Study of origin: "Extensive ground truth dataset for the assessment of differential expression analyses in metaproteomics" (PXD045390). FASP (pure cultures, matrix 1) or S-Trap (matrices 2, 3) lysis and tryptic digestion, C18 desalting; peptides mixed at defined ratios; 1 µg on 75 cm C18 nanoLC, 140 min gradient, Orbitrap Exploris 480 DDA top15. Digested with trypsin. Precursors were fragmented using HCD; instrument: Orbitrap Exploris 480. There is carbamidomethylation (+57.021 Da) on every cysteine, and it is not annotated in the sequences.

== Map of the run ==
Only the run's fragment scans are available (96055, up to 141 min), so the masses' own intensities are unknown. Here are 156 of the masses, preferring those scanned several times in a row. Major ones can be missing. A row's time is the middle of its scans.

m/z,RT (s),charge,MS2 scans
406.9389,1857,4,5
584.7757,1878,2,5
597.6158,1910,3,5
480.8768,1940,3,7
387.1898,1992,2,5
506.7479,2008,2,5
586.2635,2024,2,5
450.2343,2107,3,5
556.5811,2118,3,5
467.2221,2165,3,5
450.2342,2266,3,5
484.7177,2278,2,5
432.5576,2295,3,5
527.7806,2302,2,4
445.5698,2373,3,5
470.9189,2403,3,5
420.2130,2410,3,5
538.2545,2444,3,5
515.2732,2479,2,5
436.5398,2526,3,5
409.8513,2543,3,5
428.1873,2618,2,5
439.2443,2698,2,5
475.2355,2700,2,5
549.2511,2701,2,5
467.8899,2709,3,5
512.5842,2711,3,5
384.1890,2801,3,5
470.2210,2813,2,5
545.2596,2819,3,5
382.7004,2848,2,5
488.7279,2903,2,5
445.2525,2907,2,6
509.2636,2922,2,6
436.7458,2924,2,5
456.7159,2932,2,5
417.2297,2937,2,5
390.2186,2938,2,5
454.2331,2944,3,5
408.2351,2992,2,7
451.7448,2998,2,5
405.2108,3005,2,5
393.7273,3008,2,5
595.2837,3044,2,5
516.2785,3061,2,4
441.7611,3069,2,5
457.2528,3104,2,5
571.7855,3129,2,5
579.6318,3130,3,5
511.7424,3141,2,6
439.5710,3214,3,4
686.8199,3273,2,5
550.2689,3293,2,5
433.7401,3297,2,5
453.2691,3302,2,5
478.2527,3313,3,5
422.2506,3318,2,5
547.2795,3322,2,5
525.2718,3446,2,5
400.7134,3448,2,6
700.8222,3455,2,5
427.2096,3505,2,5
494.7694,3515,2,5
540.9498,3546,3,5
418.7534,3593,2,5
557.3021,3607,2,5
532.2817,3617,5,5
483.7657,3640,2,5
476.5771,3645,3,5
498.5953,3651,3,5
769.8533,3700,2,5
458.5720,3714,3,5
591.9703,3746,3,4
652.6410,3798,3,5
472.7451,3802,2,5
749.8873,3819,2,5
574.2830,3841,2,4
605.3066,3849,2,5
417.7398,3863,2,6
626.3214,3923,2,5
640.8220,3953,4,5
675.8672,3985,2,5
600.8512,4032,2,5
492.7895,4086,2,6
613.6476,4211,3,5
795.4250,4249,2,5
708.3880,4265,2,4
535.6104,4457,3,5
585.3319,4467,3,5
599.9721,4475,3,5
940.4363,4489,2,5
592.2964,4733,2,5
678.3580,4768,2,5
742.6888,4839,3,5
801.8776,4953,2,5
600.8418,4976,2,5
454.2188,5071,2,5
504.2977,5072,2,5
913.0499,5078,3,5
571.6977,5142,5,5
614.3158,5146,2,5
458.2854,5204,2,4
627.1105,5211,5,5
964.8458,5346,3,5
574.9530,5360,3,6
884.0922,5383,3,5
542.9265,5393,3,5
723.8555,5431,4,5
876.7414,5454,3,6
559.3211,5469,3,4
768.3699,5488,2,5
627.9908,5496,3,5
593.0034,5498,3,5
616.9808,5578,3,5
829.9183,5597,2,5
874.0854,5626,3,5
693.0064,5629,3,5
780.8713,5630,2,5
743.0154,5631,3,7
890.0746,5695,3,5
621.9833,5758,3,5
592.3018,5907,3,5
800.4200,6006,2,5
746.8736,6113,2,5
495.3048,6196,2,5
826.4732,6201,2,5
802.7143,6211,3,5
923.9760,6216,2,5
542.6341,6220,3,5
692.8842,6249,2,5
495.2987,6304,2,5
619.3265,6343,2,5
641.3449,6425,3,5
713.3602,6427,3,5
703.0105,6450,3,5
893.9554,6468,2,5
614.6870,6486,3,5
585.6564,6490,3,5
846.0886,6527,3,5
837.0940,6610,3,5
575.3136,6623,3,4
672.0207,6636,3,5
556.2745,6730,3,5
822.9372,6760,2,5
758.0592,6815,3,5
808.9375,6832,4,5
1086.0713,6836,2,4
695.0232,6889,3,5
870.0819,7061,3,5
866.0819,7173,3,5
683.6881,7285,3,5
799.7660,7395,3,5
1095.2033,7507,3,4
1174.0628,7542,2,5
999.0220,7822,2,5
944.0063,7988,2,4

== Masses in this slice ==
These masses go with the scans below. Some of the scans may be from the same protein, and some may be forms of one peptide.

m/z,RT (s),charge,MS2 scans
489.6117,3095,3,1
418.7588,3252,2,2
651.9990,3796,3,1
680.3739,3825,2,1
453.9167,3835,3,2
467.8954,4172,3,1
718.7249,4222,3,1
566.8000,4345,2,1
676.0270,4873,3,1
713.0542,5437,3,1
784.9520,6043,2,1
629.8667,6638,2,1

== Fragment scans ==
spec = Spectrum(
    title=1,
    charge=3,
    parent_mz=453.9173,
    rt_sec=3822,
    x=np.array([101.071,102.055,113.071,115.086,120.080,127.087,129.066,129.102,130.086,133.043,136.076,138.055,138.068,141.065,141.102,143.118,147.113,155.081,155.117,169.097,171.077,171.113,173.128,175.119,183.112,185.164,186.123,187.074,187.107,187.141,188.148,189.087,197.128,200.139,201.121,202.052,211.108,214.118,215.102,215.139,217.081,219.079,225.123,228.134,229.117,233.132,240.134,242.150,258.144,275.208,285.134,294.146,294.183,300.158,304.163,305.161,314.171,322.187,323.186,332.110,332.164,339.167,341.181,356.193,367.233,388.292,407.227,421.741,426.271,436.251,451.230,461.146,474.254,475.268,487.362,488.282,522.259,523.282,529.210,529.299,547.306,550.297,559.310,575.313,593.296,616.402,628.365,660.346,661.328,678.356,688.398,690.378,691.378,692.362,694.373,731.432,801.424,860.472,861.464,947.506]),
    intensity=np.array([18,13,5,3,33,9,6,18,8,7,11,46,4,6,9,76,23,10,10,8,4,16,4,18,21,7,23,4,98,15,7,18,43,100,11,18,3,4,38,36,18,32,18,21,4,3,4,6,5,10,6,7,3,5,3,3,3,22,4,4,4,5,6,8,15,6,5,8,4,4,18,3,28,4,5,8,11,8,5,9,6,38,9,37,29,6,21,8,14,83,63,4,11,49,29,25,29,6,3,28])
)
Best candidate: ELGISEDEVIKK (confidence 99%)
Interpreted peaks:
ion	m/z
y1	147.113
y2	275.208
y3	388.292
y4	487.362
y5	616.402
y6	731.432
y7	860.472
y8	947.506
y8^2	474.254
y10^2	559.310
b3	300.158
y1-H2O	129.102
y1-NH3	130.086
y10-H2O^2	550.297
b2-H2O	225.123
a1	102.055
a2	215.139

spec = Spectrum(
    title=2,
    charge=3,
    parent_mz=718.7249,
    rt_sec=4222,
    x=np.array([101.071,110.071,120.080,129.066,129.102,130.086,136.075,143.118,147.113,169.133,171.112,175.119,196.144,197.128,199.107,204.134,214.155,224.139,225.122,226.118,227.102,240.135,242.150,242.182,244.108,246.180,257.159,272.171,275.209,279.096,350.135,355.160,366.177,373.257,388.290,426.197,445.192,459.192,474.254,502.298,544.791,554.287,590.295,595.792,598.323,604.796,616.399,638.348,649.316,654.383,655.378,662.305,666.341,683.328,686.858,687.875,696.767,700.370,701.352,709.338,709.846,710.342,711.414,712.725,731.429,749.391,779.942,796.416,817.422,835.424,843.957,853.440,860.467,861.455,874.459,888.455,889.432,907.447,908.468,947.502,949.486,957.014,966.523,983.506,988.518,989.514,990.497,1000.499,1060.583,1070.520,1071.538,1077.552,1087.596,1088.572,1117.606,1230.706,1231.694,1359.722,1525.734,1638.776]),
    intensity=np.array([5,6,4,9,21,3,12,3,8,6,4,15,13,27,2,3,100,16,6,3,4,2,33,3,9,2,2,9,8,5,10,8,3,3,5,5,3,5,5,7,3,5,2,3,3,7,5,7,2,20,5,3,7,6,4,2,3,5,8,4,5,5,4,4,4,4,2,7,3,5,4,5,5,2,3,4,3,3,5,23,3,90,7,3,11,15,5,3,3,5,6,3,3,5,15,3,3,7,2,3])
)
Against scan 1, the neutral mass is about 794.42 Da heavier. Recurring here: that scan's y1, y2, y3, y5, y6, y7, y8 and y8^2.
Best candidate: QIPEQAKELGISEDEVIKK (confidence 99%)
Interpreted peaks:
ion	m/z
y1	147.113
y2	275.209
y3	388.290
y5	616.399
y6	731.429
y7	860.467
y8	947.502
y8^2	474.254
y9	1060.583
y10	1117.606
y11	1230.706
y12	1359.722
y14^2	779.942
y15^2	843.957
y17^2	957.014
y17^3	638.348
b2	242.150
y1-H2O	129.102
y1-NH3	130.086
b2-H2O	224.139
b2-NH3	225.122
b8-NH3	907.447
b10-NH3	1077.552
a1	101.071
a2	214.155
prec-H2O^3	712.725
internal-LG-CO	143.118
internal-LG	171.112
internal-PE-CO	199.107
internal-PE	227.102
internal-PEQ	355.160
internal-PEQA	426.197
internal-ISED	445.192

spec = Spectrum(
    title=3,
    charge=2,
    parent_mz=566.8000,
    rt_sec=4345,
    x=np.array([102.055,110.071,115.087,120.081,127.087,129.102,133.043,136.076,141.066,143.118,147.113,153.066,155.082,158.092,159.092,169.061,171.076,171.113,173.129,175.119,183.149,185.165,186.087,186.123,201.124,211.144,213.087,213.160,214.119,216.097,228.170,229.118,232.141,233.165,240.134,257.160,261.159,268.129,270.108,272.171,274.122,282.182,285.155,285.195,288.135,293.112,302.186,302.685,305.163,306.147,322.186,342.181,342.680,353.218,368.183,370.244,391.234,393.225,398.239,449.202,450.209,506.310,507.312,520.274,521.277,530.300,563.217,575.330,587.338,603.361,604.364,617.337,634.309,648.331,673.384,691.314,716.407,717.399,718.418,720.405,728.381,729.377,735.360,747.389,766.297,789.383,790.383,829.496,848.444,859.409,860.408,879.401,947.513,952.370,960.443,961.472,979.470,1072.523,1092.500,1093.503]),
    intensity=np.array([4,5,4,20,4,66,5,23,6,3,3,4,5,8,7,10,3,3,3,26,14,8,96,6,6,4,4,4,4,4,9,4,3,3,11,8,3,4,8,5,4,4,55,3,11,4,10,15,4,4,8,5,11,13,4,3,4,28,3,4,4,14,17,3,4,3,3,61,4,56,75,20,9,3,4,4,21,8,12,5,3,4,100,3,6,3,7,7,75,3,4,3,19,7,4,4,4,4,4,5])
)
Best candidate: ANVICPGFVR (confidence 99%)
Interpreted peaks:
ion	m/z
y1	175.119
y5	575.330
y6	735.360
y6^2	368.183
y7	848.444
y8	947.513
b2	186.087
b3	285.155
b4	398.239
b8	859.409
b2-NH3	169.061
b3-NH3	268.129
a2	158.092
a3	257.160
a4	370.244
internal-PG-CO	127.087
internal-PG	155.082
internal-VI-CO	185.165
internal-NV-CO	186.123
internal-VI	213.160
internal-NV	214.119
internal-IC	274.122
F immonium	120.081
C(cam) immonium	133.043
Looks chimeric with: VKYEGPDSTNPLAFR, charge 3, m/z 565.29; its peaks: b2 228.170, y2 322.186, b3 391.234, y3 393.225, y4 506.310, b4 520.274, y5 603.361, y6 717.399

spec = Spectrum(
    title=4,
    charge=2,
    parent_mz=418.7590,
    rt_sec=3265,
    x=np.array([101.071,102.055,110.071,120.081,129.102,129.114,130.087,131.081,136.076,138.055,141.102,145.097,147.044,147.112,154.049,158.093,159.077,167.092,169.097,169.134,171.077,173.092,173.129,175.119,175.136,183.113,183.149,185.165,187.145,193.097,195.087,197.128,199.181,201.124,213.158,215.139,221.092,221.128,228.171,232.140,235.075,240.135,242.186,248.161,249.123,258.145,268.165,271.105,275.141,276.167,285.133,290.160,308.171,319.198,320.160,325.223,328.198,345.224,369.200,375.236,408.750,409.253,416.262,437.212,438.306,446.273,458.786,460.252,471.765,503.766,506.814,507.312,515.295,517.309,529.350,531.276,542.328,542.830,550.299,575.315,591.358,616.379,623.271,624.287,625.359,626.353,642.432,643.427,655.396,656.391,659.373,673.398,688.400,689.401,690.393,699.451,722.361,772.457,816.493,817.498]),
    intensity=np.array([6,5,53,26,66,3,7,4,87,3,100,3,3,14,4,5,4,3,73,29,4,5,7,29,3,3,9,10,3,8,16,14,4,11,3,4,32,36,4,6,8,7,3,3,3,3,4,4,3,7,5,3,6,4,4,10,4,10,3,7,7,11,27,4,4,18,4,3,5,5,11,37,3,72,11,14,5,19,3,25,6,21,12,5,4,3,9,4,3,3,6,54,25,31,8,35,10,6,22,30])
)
Best candidate: HGLLGLAR (confidence 90%)
Interpreted peaks:
ion	m/z
y1	175.119
y4	416.262
y5	529.350
y6	642.432
y7	699.451
b2	195.087
b3	308.171
b6	591.358
y1-NH3	158.093
b3-H2O	290.160
a2	167.092
H immonium	110.071
R immonium	129.114
Looks chimeric with: APAPVKLEAVTR, charge 3, m/z 417.92; its peaks: b2 169.097, b3 240.135, y2 276.167, y3 375.236, y4 446.273, y5 575.315, y6 688.400, y7 816.493

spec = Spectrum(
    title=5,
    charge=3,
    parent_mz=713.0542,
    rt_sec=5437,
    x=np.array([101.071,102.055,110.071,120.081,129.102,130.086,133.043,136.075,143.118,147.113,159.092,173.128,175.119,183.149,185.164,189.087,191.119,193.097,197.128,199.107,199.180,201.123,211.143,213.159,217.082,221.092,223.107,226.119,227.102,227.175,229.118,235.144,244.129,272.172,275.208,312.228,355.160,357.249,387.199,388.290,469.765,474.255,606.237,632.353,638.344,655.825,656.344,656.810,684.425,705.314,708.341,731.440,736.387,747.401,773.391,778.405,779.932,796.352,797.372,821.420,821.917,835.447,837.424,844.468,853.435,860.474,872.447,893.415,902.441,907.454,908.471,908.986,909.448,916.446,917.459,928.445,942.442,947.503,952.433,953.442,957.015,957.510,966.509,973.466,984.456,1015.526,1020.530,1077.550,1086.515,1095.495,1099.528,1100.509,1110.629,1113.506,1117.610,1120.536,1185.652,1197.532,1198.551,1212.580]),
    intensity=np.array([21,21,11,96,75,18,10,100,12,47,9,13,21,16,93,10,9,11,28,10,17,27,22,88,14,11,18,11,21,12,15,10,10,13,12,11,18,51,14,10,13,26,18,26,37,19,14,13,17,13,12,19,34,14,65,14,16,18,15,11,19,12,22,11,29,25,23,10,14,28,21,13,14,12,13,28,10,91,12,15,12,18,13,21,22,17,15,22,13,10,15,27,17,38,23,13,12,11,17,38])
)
Against scan 2, this peptide measures about 17.01 Da lighter. Shared peaks include scan 2's y6, y7, y8, y8^2, y10, y14^2, y17^2 and y17^3.
Best candidate: [-17.0265]-QIPEQAKELGISEDEVIKK (confidence 99%)
Interpreted peaks:
ion	m/z
y1	147.113
y2	275.208
y3	388.290
y6	731.440
y7	860.474
y8	947.503
y8^2	474.255
y10	1117.610
y14^2	779.932
y16^2	908.471
y17^2	957.015
y17^3	638.344
b7	778.405
b8	907.454
b9	1020.530
b10	1077.550
y1-H2O	129.102
y1-NH3	130.086
y15-NH3^2	835.447
a2	197.128
Q immonium	101.071
E immonium	102.055
y17^2 iso1	957.510

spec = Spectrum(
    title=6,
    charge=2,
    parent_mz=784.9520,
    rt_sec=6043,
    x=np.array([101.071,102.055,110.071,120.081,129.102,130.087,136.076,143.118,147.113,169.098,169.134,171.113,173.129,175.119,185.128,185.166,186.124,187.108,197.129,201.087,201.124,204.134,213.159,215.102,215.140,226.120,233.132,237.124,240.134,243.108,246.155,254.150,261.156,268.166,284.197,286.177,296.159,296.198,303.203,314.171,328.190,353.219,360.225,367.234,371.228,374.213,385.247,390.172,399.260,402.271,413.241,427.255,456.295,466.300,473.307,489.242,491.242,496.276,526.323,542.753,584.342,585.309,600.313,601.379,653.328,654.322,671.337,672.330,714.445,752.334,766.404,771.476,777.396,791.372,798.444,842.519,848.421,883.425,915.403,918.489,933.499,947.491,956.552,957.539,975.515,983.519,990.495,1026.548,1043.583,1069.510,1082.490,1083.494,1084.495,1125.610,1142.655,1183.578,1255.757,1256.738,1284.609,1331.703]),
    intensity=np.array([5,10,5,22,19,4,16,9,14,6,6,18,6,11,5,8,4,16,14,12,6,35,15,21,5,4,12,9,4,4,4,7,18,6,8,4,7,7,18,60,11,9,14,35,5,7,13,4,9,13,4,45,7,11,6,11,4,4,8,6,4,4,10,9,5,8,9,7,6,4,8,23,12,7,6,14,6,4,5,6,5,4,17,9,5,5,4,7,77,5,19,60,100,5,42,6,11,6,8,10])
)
Best candidate: VDVLVSNAGIQIVNK (confidence 99%)
Interpreted peaks:
ion	m/z
y1	147.113
y2	261.156
y3	360.225
y4	473.307
y6	714.445
y7	771.476
y8	842.519
y9	956.552
y10	1043.583
y11	1142.655
b2	215.102
b3	314.171
b4	427.255
b5	526.323
b8	798.444
y1-H2O	129.102
y1-NH3	130.087
y5-NH3	584.342
y8-NH3^2	413.241
y10-NH3	1026.548
b3-H2O	296.159
a2	187.108
a3	286.177
a4	399.260
internal-NAG	243.108
Q immonium	101.071

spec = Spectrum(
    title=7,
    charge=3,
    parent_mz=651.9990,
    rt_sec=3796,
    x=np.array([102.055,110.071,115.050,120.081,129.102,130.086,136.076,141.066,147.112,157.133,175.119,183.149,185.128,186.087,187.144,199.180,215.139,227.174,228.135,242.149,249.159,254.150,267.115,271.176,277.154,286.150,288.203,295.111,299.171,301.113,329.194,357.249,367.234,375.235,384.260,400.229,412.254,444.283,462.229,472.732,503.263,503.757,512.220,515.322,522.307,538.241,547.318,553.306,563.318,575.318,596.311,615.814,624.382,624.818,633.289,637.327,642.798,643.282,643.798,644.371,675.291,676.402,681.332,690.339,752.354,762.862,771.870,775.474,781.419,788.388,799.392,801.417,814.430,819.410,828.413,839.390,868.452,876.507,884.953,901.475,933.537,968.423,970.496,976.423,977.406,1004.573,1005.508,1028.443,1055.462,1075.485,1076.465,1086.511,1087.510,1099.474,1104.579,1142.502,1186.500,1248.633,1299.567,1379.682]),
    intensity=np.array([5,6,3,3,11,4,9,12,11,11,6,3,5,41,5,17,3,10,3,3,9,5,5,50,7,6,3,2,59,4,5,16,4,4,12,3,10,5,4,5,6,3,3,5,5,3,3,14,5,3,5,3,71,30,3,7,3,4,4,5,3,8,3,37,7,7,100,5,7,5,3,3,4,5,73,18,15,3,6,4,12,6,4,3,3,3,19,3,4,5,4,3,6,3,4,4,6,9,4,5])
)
Best candidate: GGAIIYMGSVHSHEASPLK (confidence 99%)
Interpreted peaks:
ion	m/z
y1	147.112
y3	357.249
y4	444.283
y5	515.322
y7	781.419
y8	868.452
y9	1005.508
y9^2	503.263
y10	1104.579
y11^2	596.311
y12	1248.633
y12^2	624.818
y13	1379.682
y13^2	690.339
y14^2	771.870
y15^2	828.413
y16^2	884.953
b2	115.050
b3	186.087
b4	299.171
b5	412.254
b6	575.318
y1-H2O	129.102
y1-NH3	130.086
y5-H2O^2	249.159
y12-H2O^2	615.814
y13-H2O^2	681.332
y14-H2O^2	762.862
y15-H2O^2	819.410
a4	271.176
a5	384.260
internal-AI-CO	157.133
internal-AI	185.128
internal-II-CO	199.180
internal-II	227.174
internal-GAI	242.149
internal-YM-CO	267.115
internal-IY	277.154
internal-YM	295.111
E immonium	102.055
H immonium	110.071
Y immonium	136.076
Looks chimeric with: LGKVEGTESSESDDFSLR, charge 3, m/z 652.64; its peaks: y1 175.119, y2 288.203, y3 375.235, y5 637.327, y6 752.354, b8 814.430, y7 839.390, y9 1055.462

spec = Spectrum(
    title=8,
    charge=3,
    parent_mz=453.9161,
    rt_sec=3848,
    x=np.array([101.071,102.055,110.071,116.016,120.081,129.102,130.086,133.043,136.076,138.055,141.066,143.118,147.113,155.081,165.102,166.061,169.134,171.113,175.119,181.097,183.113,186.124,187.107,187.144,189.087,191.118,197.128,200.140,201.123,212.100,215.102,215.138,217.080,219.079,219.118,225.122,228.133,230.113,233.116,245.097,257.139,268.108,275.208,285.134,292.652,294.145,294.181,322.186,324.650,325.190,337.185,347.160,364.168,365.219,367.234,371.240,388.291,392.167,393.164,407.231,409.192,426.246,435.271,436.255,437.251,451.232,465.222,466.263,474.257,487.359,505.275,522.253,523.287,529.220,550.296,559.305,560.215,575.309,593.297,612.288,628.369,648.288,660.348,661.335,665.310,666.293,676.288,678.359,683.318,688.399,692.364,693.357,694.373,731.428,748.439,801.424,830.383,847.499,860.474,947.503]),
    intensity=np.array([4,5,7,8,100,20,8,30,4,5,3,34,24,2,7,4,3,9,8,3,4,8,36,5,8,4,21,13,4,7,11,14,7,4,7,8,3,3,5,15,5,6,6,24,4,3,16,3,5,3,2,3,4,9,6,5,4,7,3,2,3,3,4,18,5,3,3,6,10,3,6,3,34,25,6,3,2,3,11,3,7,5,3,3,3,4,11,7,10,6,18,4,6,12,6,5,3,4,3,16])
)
Same precursor as scan 1 and at about the same time. Shared peaks include that scan's y2, y3, y4, y6, y7, y8, y8^2 and y10^2.
Best candidate: ELGISEDEVIKK (confidence 90%)
Interpreted peaks:
ion	m/z
y1	147.113
y2	275.208
y3	388.291
y4	487.359
y6	731.428
y7	860.474
y8	947.503
y8^2	474.257
y10^2	559.305
y1-H2O	129.102
y1-NH3	130.086
b2-H2O	225.122
a1	102.055
a2	215.138
Looks chimeric with: FHPM[+15.9949]FCGTAFK, charge 3, m/z 453.54; its peaks: b2 285.134, y2 294.181, y3 365.219, y4 466.263, y5 523.287, b4 529.220, b5 676.288, y6 683.318, y7 830.383

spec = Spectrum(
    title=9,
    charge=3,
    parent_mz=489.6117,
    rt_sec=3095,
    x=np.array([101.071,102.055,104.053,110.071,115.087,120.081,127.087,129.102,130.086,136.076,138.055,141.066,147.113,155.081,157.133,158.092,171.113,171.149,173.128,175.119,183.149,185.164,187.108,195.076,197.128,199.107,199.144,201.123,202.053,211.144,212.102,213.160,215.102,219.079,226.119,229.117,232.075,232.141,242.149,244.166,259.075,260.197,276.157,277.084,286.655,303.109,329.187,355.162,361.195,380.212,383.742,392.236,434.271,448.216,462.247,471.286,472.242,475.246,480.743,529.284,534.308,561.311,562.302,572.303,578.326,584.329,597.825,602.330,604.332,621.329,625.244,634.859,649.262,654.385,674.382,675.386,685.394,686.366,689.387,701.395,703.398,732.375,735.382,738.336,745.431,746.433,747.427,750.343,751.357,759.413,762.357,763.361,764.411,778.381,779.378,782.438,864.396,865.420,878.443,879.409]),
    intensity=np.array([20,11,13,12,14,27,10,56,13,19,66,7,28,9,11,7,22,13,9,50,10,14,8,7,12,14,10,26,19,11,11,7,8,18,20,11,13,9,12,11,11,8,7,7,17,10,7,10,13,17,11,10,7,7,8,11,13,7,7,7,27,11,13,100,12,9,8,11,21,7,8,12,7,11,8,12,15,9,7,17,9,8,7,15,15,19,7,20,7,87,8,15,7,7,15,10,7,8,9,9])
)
Best candidate: TPLVDKQIPEQAK (confidence 99%)
Interpreted peaks:
ion	m/z
y1	147.113
y4	475.246
y5	572.303
y5^2	286.655
y6	685.394
y10^2	578.326
y11^2	634.859
b2	199.107
b6	654.385
b7	782.438
b10^2	561.311
y1-H2O	129.102
y1-NH3	130.086
y2-NH3	201.123
y3-NH3	329.187
y12-H2O^2	674.382
a2	171.113
internal-PEQ	355.162
Q immonium	101.071
E immonium	102.055

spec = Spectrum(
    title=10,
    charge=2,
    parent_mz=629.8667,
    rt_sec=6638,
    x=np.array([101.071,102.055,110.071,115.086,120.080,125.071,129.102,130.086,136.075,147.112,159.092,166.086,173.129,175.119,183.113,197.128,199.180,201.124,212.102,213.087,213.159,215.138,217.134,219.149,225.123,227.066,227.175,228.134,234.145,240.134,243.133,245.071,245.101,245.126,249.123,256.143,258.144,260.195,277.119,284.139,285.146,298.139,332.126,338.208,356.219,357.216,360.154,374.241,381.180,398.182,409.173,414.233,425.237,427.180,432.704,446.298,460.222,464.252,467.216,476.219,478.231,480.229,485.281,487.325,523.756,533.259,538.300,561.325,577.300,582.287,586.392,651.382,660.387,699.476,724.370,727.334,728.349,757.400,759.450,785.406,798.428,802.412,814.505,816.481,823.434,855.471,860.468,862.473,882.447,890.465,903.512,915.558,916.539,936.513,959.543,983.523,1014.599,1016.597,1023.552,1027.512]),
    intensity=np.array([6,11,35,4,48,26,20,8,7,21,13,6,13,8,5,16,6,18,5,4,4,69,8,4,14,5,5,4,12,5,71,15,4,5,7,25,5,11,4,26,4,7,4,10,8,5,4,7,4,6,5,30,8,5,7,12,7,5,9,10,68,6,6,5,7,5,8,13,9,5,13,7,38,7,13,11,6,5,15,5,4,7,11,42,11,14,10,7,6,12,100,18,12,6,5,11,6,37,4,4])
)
Best candidate: ELISGVVDSVLK (confidence 99%)
Interpreted peaks:
ion	m/z
y1	147.112
y2	260.195
y4	446.298
y5	561.325
y6	660.387
y7	759.450
y8	816.481
y9	903.512
y10	1016.597
b2	243.133
b3	356.219
y1-H2O	129.102
y1-NH3	130.086
b2-H2O	225.123
b3-H2O	338.208
b4-H2O	425.237
b9-H2O	882.447
a1	102.055
a2	215.138
internal-ISG-H2O	240.134
internal-ISG	258.144
Looks chimeric with: EDVTDIVLNIK, charge 2, m/z 629.85; its peaks: y3 374.241, y4 487.325, y5 586.392, y6 699.476, y7 814.505

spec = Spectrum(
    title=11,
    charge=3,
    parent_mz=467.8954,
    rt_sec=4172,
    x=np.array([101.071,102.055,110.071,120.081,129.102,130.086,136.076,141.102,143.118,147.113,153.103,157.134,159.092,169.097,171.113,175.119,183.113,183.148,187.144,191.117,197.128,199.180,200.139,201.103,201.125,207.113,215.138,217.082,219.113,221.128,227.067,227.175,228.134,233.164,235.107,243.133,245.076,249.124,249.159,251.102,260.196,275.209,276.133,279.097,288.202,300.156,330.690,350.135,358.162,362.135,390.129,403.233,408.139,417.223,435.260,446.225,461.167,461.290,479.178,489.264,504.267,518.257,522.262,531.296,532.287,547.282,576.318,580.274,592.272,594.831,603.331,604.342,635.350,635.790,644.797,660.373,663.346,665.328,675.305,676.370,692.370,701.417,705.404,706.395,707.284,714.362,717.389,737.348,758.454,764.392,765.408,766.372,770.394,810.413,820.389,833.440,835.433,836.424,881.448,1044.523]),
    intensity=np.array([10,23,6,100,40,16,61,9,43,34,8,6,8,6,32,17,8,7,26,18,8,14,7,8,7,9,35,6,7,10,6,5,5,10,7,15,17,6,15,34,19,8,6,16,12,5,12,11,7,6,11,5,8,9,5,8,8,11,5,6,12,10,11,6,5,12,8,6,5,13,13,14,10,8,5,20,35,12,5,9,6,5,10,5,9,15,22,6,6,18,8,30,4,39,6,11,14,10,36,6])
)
Best candidate: IEDYAFSDWKK (confidence 99%)
Interpreted peaks:
ion	m/z
y1	147.113
y2	275.209
y3	461.290
y4	576.318
y5	663.346
y6	810.413
y7	881.448
y8	1044.523
y9^2	580.274
y10^2	644.797
b2	243.133
b3	358.162
b5	592.272
y1-H2O	129.102
y1-NH3	130.086
y10-H2O^2	635.790
a2	215.138
internal-DYA	350.135
internal-EDY-H2O	390.129
internal-EDY	408.139
internal-EDYA	479.178
E immonium	102.055
F immonium	120.081
Y immonium	136.076
W immonium	159.092

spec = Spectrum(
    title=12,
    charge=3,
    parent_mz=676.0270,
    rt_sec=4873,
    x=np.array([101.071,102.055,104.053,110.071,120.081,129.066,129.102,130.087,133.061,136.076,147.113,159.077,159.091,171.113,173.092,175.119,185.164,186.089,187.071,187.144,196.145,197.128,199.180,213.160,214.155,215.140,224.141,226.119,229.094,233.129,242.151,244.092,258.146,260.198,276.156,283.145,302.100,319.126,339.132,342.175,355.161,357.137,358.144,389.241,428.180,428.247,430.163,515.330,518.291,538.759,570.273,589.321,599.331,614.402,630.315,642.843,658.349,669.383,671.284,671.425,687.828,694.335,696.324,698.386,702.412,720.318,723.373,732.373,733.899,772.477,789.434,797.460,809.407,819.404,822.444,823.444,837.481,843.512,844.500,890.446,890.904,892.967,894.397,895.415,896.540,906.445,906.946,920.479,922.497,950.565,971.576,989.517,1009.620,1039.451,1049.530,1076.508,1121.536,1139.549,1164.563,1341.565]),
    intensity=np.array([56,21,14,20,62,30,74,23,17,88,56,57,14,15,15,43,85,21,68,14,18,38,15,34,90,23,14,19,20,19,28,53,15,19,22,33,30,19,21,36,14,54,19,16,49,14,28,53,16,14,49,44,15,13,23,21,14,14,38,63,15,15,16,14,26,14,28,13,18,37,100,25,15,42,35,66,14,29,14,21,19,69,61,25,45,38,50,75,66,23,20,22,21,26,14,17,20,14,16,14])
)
Against scan 2, this peptide measures about 128.09 Da lighter. Recurring here: that scan's b2 and y1. Shifted by that mass, divided by the ion's charge: scan 2's y3 to 260.198 (y2 here), y7 to 732.373 (y6 here), y8 to 819.404 (y7 here), y10 to 989.517 (y9 here), y17^2 to 892.967 (y16^2 here).
Best candidate: QIPEQAKELGISEDEVIK (confidence 80%)
Interpreted peaks:
ion	m/z
y1	147.113
y2	260.198
y6	732.373
y7	819.404
y9	989.517
y16^2	892.967
b2	242.151
y1-H2O	129.102
y1-NH3	130.087
b2-H2O	224.141
a1	101.071
a2	214.155
E immonium	102.055
Looks chimeric with: DADQMSIAEIEK, charge 2, m/z 675.32; its peaks: b2 187.071, y2 276.156, b3 302.100, y3 389.241, y5 589.321, y7 789.434, y8 920.479

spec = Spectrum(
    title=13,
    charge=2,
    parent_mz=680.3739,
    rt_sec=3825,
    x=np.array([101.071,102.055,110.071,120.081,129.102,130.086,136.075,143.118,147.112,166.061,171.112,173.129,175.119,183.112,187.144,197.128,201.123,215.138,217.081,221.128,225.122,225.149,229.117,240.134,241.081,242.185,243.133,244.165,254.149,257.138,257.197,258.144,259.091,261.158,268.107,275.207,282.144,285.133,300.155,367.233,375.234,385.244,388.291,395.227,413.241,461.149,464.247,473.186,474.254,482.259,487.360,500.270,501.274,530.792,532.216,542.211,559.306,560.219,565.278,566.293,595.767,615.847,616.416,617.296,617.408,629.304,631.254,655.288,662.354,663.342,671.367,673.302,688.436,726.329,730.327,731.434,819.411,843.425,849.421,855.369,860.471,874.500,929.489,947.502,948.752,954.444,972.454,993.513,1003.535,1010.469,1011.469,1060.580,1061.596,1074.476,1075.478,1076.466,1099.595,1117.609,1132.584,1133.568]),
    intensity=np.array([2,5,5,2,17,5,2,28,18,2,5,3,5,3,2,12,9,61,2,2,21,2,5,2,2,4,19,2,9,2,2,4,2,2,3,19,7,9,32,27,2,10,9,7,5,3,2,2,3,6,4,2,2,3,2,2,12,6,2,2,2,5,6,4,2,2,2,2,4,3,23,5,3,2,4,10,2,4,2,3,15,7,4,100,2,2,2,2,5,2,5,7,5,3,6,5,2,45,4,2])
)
The same neutral mass as scan 1, in a different charge state and at about the same time. Recurring here: scan 1's y2, y3, y4, y6, y7, y8, y8^2 and y10^2.
Best candidate: ELGISEDEVIKK (confidence 99%)
Interpreted peaks:
ion	m/z
y1	147.112
y2	275.207
y3	388.291
y4	487.360
y6	731.434
y7	860.471
y8	947.502
y8^2	474.254
y9	1060.580
y9^2	530.792
y10	1117.609
y10^2	559.306
y11^2	615.847
b2	243.133
b3	300.155
b4	413.241
b5	500.270
b9	972.454
y1-H2O	129.102
y1-NH3	130.086
y2-H2O	257.197
y8-H2O	929.489
y10-H2O	1099.595
b2-H2O	225.122
b3-H2O	282.144
b4-H2O	395.227
b5-H2O	482.259
b7-H2O	726.329
b8-H2O	855.369
b9-H2O	954.444
a1	102.055
a2	215.138
a4	385.244
prec-H2O^2	671.367
internal-LG-CO	143.118
internal-LG	171.112
internal-IS-CO	173.129
internal-IS-H2O	183.112
internal-IS	201.123
internal-SE	217.081
internal-EV	229.117
internal-GIS-H2O	240.134
internal-IK	242.185
internal-GIS	258.144
internal-SEDE	461.149
internal-EDEV	473.186

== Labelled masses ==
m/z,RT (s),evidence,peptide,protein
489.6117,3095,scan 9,TPLVDKQIPEQAK,bdhA2
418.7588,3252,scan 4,HGLLGLAR,bdhA2
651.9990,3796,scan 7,GGAIIYMGSVHSHEASPLK,bdhA2
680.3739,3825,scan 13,ELGISEDEVIKK,bdhA2
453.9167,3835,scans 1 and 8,ELGISEDEVIKK,bdhA2
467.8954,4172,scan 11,IEDYAFSDWKK,bdhA2
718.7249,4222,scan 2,QIPEQAKELGISEDEVIKK,bdhA2
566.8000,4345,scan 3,ANVICPGFVR,bdhA2
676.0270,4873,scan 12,QIPEQAKELGISEDEVIK (uncertain),"bdhA2, if the peptide is right"
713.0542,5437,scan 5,[-17.0265]-QIPEQAKELGISEDEVIKK,bdhA2
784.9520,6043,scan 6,VDVLVSNAGIQIVNK,bdhA2
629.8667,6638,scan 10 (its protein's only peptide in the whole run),ELISGVVDSVLK,Uncharacterized protein (A0A7W9ZVR2) (rests on one peptide)

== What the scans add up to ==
- Scans 1, 2, 3, 4, 5, 6, 7, 8, 9, 11 and 13: 8 peptides of D-beta-hydroxybutyrate dehydrogenase like protein (bdhA2, Q1M910, Rhizobium johnstonii). These scans cover residues 84-109, 134-152, 160-167 and 180-214 of its 260 residues. Scan 12 may belong here too.